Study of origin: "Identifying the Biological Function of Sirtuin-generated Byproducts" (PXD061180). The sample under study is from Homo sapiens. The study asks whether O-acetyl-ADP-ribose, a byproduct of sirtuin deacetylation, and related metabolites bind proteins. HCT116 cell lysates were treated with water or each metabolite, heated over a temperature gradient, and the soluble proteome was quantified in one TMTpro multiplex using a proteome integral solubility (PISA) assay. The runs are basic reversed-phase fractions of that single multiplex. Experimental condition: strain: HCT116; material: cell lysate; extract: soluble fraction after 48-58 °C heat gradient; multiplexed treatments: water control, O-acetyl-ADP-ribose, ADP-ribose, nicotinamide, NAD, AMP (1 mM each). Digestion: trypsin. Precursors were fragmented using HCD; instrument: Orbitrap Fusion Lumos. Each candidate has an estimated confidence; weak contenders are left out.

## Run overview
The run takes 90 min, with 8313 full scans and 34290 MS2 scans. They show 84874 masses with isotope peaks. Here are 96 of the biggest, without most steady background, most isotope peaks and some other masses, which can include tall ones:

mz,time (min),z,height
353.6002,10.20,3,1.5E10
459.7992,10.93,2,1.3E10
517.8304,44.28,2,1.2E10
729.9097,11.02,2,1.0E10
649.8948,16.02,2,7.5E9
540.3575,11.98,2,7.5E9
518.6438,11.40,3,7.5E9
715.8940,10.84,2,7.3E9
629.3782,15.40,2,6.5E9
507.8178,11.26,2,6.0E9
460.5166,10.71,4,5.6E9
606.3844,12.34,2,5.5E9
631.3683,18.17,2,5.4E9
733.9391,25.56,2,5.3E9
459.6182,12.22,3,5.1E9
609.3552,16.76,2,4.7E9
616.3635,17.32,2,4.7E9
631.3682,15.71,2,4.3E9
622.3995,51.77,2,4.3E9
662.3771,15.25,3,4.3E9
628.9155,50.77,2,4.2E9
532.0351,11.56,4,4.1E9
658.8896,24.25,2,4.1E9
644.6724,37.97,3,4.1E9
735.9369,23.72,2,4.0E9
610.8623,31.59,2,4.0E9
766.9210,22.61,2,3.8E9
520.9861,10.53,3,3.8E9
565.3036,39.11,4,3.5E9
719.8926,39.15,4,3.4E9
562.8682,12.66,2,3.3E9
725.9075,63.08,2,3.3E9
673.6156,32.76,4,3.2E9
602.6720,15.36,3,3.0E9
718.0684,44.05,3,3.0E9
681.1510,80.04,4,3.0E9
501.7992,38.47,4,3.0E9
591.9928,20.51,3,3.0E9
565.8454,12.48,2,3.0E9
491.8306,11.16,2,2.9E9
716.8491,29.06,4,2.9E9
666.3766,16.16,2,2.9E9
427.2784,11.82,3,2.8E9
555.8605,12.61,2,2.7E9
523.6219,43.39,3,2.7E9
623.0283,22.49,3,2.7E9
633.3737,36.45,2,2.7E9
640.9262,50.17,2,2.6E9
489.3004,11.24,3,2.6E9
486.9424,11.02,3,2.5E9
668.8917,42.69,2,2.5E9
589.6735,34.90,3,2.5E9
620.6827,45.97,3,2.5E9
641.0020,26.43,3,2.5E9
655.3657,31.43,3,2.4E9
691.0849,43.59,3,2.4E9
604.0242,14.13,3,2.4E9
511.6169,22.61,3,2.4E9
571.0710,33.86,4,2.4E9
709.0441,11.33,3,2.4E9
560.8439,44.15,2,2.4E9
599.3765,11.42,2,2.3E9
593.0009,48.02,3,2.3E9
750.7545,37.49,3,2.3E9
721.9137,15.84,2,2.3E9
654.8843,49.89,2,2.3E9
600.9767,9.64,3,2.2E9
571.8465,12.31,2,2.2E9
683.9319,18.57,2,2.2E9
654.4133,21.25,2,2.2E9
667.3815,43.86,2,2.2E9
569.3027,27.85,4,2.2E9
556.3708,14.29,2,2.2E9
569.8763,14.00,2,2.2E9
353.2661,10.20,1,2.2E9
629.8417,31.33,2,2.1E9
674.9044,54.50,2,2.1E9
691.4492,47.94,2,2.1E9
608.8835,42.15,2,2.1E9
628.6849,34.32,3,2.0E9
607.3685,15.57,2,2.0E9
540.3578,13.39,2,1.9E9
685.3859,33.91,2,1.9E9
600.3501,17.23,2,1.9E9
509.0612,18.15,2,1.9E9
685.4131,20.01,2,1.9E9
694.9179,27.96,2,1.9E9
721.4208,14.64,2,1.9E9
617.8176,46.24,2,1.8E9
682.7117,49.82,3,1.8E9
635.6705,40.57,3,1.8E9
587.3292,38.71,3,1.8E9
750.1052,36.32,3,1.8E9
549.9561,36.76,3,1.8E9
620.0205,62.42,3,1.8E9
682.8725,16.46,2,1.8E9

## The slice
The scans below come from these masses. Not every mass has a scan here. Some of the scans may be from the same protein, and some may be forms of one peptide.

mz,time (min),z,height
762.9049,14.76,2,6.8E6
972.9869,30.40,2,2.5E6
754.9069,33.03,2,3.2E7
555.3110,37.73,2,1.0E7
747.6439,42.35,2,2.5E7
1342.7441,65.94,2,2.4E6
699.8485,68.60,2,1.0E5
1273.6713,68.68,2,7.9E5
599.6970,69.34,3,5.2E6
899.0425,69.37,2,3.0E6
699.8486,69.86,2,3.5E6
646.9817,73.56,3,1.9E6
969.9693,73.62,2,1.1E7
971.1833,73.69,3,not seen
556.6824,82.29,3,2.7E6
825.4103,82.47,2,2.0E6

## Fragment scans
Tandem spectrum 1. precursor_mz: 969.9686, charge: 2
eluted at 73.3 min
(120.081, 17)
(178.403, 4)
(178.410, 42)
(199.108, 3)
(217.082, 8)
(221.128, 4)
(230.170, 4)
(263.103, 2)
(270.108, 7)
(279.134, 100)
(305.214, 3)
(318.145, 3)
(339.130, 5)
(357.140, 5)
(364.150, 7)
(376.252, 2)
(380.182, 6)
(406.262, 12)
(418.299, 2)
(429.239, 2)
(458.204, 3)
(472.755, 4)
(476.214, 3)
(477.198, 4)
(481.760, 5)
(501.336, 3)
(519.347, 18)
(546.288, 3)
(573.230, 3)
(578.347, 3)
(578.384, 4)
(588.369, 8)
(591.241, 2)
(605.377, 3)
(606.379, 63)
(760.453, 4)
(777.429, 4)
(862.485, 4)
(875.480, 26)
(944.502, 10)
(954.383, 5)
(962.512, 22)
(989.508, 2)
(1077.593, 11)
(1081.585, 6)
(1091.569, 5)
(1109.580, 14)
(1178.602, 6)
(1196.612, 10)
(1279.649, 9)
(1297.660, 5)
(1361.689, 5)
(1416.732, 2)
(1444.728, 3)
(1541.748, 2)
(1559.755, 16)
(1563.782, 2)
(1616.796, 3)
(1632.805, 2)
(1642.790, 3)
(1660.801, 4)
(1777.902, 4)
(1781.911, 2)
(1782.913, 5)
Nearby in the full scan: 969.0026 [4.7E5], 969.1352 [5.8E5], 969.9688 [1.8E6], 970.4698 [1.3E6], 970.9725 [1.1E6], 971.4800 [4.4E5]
Hits:
* [+304.2071]-TLSPGDSFSTFDTPY: 0.99
Explained peaks:
  120.081 imm. F
  199.108 int. TP
  217.082 int. DT
  263.103 int. FD
  270.108 int. PGD
  279.134 y2
  305.214 whole tag
  357.140 int. SPGD
  364.150 int. TFD
  380.182 y3
  406.262 b1
  477.198 y4-H2O
  501.336 b2-H2O
  519.347 b2
  578.384 a3
  588.369 b3-H2O
  591.241 int. PGDSFS
  606.379 b3
  760.453 b5
  875.480 b6
  944.502 b7-H2O
  962.512 b7
  1081.585 a8
  1091.569 b8-H2O
  1109.580 b8
  1178.602 b9-H2O
  1196.612 b9
  1279.649 b10-H2O
  1297.660 b10
  1416.732 a11
  1444.728 b11
  1541.748 b12-H2O
  1559.755 b12
  1632.805 a13
  1642.790 b13-H2O
  1660.801 b13

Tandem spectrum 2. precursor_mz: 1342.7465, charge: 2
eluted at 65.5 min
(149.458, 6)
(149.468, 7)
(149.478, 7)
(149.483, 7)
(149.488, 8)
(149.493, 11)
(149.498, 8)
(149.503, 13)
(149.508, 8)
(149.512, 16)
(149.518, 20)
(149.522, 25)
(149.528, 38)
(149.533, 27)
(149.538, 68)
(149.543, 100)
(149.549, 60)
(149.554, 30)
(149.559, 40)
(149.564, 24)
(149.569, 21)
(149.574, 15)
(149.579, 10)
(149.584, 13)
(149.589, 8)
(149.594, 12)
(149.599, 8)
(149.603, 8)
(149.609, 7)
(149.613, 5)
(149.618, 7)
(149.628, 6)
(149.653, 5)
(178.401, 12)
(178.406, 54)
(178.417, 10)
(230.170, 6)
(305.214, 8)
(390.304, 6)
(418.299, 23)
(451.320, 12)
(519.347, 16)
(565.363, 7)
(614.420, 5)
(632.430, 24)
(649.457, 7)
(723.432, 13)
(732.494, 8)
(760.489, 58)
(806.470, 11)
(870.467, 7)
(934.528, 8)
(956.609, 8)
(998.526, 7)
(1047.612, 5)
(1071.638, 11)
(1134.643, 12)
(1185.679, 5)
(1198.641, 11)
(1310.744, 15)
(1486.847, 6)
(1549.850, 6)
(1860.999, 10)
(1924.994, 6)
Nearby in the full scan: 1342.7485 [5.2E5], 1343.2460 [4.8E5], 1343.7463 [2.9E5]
Hits:
* [+304.2071]-LTLQPVDNSTISLQM[+15.9949]GTNK[+304.2071]: 0.99
Explained peaks:
  305.214 whole tag
  390.304 a1
  418.299 b1
  451.320 y1
  519.347 b2
  565.363 y2
  614.420 b3-H2O
  632.430 b3
  723.432 y4
  732.494 a4
  760.489 b4
  806.470 y5-CH4SO
  870.467 y5
  934.528 y6-CH4SO
  956.609 b6
  998.526 y6
  1047.612 y7-CH4SO
  1071.638 b7
  1134.643 y8-CH4SO
  1185.679 b8
  1198.641 y8
  1310.744 p-CH4SO++
  1486.847 b11
  1549.850 y12-CH4SO
  1860.999 y15-CH4SO
  1924.994 y15

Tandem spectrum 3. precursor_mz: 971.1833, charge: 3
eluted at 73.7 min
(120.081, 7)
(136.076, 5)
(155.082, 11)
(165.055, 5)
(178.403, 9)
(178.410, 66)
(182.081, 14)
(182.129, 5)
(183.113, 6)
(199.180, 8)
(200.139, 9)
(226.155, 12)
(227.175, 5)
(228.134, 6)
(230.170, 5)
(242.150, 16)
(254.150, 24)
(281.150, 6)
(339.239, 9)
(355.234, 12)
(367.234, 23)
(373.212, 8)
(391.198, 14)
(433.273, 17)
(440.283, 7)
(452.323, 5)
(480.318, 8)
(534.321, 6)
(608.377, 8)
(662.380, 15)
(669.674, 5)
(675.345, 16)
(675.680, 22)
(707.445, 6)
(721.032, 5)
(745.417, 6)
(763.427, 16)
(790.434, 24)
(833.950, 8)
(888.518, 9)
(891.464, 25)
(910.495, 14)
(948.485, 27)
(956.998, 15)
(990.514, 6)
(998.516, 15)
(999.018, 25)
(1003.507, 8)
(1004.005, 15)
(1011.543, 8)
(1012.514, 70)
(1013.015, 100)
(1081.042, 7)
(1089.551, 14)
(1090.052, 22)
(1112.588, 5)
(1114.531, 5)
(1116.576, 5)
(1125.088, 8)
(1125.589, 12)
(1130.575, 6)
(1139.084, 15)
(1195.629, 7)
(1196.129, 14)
Hits: none found

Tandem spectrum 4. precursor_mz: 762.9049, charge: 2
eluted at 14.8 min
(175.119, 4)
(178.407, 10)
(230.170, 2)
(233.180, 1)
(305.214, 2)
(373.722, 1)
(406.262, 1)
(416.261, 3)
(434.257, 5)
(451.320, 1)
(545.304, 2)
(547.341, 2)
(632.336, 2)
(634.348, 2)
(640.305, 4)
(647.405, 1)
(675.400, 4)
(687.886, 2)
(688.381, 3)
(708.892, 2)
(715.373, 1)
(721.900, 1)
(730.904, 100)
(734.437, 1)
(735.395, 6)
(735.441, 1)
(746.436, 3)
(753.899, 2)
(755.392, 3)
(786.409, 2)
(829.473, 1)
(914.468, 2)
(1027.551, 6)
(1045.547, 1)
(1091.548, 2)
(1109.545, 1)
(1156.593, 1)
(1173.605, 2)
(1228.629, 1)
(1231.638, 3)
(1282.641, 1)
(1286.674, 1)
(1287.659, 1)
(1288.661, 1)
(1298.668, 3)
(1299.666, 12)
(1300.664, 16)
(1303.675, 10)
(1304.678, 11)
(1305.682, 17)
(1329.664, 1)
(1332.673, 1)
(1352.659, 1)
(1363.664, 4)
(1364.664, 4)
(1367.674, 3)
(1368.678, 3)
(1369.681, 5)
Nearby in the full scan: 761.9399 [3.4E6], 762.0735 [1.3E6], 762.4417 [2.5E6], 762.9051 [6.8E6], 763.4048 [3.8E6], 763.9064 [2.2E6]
Hits:
* [+304.2071]-ELQAM[+15.9949]SEQLR: 0.90
Explained peaks:
  175.119 y1
  305.214 whole tag
  406.262 a1
  416.261 y3
  434.257 b1
  545.304 y4
  547.341 b2
  632.336 y5
  647.405 a3
  675.400 b3
  715.373 y6-CH4SO
  730.904 p-CH4SO++
  746.436 b4
  753.899 p-H2O++
  786.409 y7-CH4SO
  829.473 b5-CH4SO
  914.468 y8-CH4SO
  1027.551 y9-CH4SO
  1045.547 b7-CH4SO
  1091.548 y9
  1109.545 b7
  1173.605 b8-CH4SO
  1332.673 b9-H2O

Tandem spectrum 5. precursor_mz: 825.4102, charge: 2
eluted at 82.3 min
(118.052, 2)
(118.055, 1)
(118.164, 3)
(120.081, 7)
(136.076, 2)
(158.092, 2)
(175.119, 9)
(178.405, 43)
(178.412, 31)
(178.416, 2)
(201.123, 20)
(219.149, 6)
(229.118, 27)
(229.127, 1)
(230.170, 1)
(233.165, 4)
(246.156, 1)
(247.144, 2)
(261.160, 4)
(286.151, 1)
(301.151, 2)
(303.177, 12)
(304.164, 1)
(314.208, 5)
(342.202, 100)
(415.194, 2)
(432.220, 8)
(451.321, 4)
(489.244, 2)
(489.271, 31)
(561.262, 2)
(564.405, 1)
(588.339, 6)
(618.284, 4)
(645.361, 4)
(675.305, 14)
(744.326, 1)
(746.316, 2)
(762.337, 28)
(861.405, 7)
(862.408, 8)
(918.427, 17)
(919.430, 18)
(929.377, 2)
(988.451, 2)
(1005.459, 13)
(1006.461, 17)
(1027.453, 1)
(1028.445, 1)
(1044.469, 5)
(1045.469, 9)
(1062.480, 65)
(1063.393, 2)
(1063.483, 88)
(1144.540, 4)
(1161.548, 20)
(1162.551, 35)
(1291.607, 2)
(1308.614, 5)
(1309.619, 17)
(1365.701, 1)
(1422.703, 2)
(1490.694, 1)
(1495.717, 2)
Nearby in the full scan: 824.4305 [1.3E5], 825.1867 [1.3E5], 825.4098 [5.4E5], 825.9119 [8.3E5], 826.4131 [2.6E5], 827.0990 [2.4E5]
Hits: none found

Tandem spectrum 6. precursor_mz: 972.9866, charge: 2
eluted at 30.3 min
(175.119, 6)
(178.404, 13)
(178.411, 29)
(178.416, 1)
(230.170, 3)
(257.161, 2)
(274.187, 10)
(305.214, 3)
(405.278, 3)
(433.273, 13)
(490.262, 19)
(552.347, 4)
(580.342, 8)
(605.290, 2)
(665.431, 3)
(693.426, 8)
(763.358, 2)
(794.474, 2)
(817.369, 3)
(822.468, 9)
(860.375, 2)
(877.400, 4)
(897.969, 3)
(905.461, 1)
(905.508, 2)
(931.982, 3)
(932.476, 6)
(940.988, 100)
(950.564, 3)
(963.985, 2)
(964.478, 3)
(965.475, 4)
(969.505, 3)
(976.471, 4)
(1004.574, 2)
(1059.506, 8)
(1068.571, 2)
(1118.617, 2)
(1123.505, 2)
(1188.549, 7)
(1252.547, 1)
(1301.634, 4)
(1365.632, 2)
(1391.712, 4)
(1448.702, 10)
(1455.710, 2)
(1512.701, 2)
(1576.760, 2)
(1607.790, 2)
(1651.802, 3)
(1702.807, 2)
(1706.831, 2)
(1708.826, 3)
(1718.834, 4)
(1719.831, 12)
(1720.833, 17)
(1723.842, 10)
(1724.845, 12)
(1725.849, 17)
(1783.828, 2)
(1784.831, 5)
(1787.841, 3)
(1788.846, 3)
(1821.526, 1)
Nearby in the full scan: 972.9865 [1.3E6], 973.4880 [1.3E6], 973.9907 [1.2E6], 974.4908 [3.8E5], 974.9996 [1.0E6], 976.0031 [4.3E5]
Hits:
* [+304.2071]-QFIEM[+15.9949]VNGTDSEVR: 0.99
Explained peaks:
  175.119 y1
  257.161 y2-NH3
  274.187 y2
  305.214 whole tag
  405.278 a1
  433.273 b1
  490.262 y4
  552.347 a2
  580.342 b2
  605.290 y5
  665.431 a3
  693.426 b3
  763.358 y7
  794.474 a4
  822.468 b4
  860.375 y8-NH3
  877.400 y8
  905.508 b5-CH4SO
  940.988 p-CH4SO++
  963.985 p-H2O++
  964.478 p-NH3++
  969.505 b5
  976.471 y9
  1004.574 b6-CH4SO
  1059.506 y10-CH4SO
  1068.571 b6
  1118.617 b7-CH4SO
  1123.505 y10
  1188.549 y11-CH4SO
  1252.547 y11
  1301.634 y12-CH4SO
  1365.632 y12
  1391.712 b10-CH4SO
  1448.702 y13-CH4SO
  1455.710 b10
  1512.701 y13
  1607.790 b12-CH4SO

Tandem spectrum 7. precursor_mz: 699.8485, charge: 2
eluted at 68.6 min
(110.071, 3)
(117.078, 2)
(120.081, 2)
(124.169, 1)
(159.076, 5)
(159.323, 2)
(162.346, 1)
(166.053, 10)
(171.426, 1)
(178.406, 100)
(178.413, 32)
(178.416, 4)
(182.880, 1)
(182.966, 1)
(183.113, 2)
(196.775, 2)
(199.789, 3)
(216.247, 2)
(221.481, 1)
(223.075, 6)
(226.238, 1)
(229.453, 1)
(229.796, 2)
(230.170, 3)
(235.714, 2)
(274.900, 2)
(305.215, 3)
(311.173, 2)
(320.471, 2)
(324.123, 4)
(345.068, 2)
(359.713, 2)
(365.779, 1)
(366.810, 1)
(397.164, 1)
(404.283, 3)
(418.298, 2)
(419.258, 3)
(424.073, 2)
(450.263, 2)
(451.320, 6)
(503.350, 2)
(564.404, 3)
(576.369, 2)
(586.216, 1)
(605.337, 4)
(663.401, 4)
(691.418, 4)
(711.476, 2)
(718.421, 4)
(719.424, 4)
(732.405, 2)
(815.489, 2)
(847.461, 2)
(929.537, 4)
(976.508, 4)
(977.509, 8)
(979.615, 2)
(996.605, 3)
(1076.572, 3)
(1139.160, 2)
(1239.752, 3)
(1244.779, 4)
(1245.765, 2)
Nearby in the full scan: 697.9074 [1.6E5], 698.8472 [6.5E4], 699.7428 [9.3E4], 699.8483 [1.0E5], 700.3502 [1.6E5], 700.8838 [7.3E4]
Hits:
* [+304.2071]-NWIEEVTGM[+15.9949]: 0.90
Explained peaks:
  159.076 y2-CH4SO
  166.053 y1
  223.075 y2
  305.215 whole tag
  324.123 y3
  419.258 b1
  605.337 b2
  718.421 b3
  847.461 b4
  976.508 b5

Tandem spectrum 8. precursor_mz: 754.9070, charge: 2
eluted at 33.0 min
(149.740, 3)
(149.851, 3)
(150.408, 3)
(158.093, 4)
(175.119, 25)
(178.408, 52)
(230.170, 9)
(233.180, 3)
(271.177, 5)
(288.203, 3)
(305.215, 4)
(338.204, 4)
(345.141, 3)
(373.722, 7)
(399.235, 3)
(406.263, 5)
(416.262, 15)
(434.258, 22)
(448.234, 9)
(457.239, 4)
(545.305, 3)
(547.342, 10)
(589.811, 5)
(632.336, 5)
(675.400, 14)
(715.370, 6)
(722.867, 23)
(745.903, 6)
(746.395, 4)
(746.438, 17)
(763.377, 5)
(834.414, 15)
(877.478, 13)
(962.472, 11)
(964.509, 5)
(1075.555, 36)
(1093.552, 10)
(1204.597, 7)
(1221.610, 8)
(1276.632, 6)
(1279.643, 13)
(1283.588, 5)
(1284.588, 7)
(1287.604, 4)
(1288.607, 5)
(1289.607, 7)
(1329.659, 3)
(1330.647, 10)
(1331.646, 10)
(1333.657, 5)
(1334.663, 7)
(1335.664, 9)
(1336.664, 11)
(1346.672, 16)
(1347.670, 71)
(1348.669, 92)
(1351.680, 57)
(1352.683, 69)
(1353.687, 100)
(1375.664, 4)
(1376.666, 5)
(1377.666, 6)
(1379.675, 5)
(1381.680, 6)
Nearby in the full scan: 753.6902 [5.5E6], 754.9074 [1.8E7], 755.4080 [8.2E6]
Compared with scan 4, this peptide measures about 16.00 Da lighter. Recurring here: that scan's b1, b2, b3, b4, y1, y3, y4 and y5. Shifted by that mass: that scan's b7 to 1093.552, y9 to 1075.555.
Hits:
* [+304.2071]-ELQAMSEQLR: 0.99
Explained peaks:
  158.093 y1-NH3
  175.119 y1
  271.177 y2-NH3
  288.203 y2
  305.215 whole tag
  345.141 int. SEQ
  399.235 y3-NH3
  406.263 a1
  416.262 y3
  434.258 b1
  545.305 y4
  547.342 b2
  632.336 y5
  675.400 b3
  745.903 p-H2O++
  746.395 p-NH3++
  746.438 b4
  763.377 y6
  834.414 y7
  877.478 b5
  962.472 y8
  964.509 b6
  1075.555 y9
  1093.552 b7
  1221.610 b8

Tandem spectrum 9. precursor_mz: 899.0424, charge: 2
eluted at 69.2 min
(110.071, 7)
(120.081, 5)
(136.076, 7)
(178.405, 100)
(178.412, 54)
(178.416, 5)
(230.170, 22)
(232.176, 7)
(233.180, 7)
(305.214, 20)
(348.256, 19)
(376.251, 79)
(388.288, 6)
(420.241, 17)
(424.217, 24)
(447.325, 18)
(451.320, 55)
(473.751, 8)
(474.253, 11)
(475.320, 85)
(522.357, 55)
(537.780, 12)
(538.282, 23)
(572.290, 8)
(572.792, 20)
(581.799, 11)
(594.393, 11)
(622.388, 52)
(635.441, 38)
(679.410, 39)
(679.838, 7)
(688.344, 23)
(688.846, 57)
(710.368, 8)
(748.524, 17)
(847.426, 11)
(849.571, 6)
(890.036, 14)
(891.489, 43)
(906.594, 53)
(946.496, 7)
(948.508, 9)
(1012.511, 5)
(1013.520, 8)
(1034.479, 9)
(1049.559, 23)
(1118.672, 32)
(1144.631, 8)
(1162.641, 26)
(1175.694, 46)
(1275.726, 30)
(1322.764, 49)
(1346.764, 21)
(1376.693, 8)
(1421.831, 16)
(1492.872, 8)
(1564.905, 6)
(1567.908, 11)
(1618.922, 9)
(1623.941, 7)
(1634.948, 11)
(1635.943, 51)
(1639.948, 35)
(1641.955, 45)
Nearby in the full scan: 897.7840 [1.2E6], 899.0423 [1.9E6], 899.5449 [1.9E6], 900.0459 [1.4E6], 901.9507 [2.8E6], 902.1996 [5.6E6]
Hits:
* [+304.2071]-AVFGPDGTLLAK[+304.2071]: 0.99
Explained peaks:
  120.081 imm. F
  305.214 whole tag
  348.256 a1
  376.251 b1
  447.325 a2
  451.320 y1
  475.320 b2
  522.357 y2
  594.393 a3
  622.388 b3
  635.441 y3
  679.410 b4
  748.524 y4
  849.571 y5
  890.036 p-H2O++
  891.489 b6
  906.594 y6
  948.508 b7
  1049.559 b8
  1118.672 y8
  1144.631 b9-H2O
  1162.641 b9
  1175.694 y9
  1275.726 b10
  1322.764 y10
  1346.764 b11
  1421.831 y11

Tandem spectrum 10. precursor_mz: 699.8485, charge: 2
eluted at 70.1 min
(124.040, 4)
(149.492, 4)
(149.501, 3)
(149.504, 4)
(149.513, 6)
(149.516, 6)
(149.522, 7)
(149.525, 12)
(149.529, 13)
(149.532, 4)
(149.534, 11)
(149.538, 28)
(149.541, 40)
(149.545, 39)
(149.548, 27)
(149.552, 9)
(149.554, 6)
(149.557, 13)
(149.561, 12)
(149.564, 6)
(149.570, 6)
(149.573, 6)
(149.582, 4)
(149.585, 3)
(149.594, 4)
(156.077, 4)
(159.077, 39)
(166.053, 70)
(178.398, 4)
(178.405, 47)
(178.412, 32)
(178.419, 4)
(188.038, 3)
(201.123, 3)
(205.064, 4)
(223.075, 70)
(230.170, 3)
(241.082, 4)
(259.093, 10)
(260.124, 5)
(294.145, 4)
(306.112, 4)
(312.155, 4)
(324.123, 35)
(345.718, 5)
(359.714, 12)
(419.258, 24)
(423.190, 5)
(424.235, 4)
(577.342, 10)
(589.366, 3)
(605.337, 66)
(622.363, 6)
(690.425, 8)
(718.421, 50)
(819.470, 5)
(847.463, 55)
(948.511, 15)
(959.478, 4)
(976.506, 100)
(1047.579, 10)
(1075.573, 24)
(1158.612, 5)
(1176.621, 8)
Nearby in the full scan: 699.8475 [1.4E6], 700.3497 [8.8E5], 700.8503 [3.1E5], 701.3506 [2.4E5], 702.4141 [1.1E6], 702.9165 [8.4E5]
The same precursor as scan 7, but 2 min later. Recurring here: scan 7's b1, b2, b3, b4, b5, y1, y2 and y3.
Hits:
* [+304.2071]-NWIEEVTGM[+15.9949]: 0.99
Explained peaks:
  159.077 y2-CH4SO
  166.053 y1
  201.123 int. VT
  205.064 y2-H2O
  223.075 y2
  241.082 int. EE-H2O
  259.093 int. EE
  260.124 y3-CH4SO
  306.112 y3-H2O
  324.123 y3
  419.258 b1
  423.190 y4
  577.342 a2
  605.337 b2
  690.425 a3
  718.421 b3
  819.470 a4
  847.463 b4
  948.511 a5
  959.478 b5-NH3
  976.506 b5
  1047.579 a6
  1075.573 b6
  1158.612 b7-H2O
  1176.621 b7

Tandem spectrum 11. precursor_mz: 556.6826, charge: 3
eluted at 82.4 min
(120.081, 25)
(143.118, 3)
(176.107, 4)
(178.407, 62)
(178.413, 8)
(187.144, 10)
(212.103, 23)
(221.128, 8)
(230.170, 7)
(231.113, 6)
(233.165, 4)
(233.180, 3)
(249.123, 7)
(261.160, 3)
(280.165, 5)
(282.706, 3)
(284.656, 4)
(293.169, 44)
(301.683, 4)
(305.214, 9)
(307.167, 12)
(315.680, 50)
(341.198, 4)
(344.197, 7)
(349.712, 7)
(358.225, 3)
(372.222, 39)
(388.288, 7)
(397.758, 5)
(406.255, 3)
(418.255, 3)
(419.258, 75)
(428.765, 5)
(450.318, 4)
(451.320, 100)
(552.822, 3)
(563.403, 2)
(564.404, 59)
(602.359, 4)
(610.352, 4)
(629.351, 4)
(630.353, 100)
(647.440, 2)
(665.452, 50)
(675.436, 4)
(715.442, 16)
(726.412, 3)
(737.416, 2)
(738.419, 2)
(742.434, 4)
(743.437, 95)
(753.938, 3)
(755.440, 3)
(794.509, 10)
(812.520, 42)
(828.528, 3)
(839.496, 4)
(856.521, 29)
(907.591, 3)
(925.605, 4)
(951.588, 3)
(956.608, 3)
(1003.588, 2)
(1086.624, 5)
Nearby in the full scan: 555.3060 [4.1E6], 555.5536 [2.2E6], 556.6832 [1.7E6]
Hits:
* [+304.2071]-NPNLLFTLK[+304.2071]: 0.99
Explained peaks:
  120.081 imm. F
  212.103 int. PN
  221.128 int. FT-CO
  231.113 int. FT-H2O
  233.165 int. LF-CO
  249.123 int. FT
  261.160 int. LF
  282.706 y2++
  305.214 whole tag
  397.758 y4-H2O++
  419.258 b1
  451.320 y1
  564.404 y2
  602.359 a3
  630.353 b3
  647.440 y3-H2O
  665.452 y3
  715.442 a4
  726.412 b4-NH3
  743.437 b4
  794.509 y4-H2O
  812.520 y4
  828.528 a5
  839.496 b5-NH3
  856.521 b5
  907.591 y5-H2O
  925.605 y5
  1003.588 b6
  1086.624 b7-H2O

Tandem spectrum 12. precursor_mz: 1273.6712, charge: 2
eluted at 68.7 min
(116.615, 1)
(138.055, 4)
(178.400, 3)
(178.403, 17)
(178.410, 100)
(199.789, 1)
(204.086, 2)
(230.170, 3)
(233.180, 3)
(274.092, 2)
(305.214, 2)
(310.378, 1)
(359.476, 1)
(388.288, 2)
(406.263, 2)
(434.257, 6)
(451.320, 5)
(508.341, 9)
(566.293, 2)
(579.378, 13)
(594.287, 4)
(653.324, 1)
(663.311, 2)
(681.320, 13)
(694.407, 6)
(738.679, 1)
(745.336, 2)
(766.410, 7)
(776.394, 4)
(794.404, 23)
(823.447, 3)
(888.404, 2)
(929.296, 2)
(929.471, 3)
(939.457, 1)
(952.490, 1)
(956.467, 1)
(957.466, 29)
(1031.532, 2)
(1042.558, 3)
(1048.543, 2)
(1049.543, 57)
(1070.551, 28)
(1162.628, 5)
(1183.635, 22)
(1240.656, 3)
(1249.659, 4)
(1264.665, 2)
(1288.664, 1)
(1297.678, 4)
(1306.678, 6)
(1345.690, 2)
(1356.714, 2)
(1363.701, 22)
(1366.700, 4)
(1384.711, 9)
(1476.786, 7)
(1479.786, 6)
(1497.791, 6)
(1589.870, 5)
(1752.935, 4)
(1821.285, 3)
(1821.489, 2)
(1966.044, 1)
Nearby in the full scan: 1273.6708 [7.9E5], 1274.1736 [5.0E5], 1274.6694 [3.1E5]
Hits:
* [+304.2071]-EC[+57.0215]SIYLIGGSIPEEDAGK[+304.2071]: 0.99
Explained peaks:
  305.214 whole tag
  406.263 a1
  434.257 b1
  451.320 y1
  508.341 y2
  566.293 a2
  579.378 y3
  594.287 b2
  653.324 a3
  663.311 b3-H2O
  681.320 b3
  694.407 y4
  766.410 a4
  776.394 b4-H2O
  794.404 b4
  823.447 y5
  929.471 a5
  939.457 b5-H2O
  952.490 y6
  957.466 b5
  1031.532 y7-H2O
  1042.558 a6
  1049.543 y7
  1070.551 b6
  1162.628 y8
  1183.635 b7
  1240.656 b8
  1249.659 y9
  1264.665 p-H2O++
  1288.664 y10-H2O
  1297.678 b9
  1306.678 y10
  1345.690 y11-H2O
  1356.714 a10
  1363.701 y11
  1366.700 b10-H2O
  1384.711 b10
  1476.786 y12
  1479.786 b11-H2O
  1497.791 b11
  1589.870 y13
  1752.935 y14

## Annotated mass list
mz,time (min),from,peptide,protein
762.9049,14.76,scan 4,[+304.2071]-ELQAM[+15.9949]SEQLR,RANBP9
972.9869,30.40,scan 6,[+304.2071]-QFIEM[+15.9949]VNGTDSEVR,RANBP9
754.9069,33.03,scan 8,[+304.2071]-ELQAMSEQLR,RANBP9
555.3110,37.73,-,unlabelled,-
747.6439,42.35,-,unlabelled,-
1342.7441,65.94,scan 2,[+304.2071]-LTLQPVDNSTISLQM[+15.9949]GTNK[+304.2071],CNN3
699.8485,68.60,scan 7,[+304.2071]-NWIEEVTGM[+15.9949],CNN3
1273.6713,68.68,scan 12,[+304.2071]-EC[+57.0215]SIYLIGGSIPEEDAGK[+304.2071],NIT2
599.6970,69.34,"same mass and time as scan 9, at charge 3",[+304.2071]-AVFGPDGTLLAK[+304.2071],NIT2
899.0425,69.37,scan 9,[+304.2071]-AVFGPDGTLLAK[+304.2071],NIT2
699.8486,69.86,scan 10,[+304.2071]-NWIEEVTGM[+15.9949],CNN3
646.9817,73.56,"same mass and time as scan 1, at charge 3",[+304.2071]-TLSPGDSFSTFDTPY,NIT2
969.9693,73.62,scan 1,[+304.2071]-TLSPGDSFSTFDTPY,NIT2
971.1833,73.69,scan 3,unlabelled,-
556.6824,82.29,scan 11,[+304.2071]-NPNLLFTLK[+304.2071],RANBP9
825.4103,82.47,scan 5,unlabelled,-

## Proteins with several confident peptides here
- Scans 1, 9 and 12: 3 peptides of Omega-amidase NIT2 (NIT2, Q9NQR4). These scans cover residues 75-92, 98-109 and 131-145 of its 276 residues.
- Scans 2, 7 and 10: 2 peptides of Calponin-3 (CNN3, Q15417). These scans cover residues 34-42 and 233-251 of its 329 residues.
- Scans 4, 6, 8 and 11: 3 peptides of Ran-binding protein 9 (RANBP9, Q96S59). These scans cover residues 437-445, 448-461 and 626-635 of its 729 residues.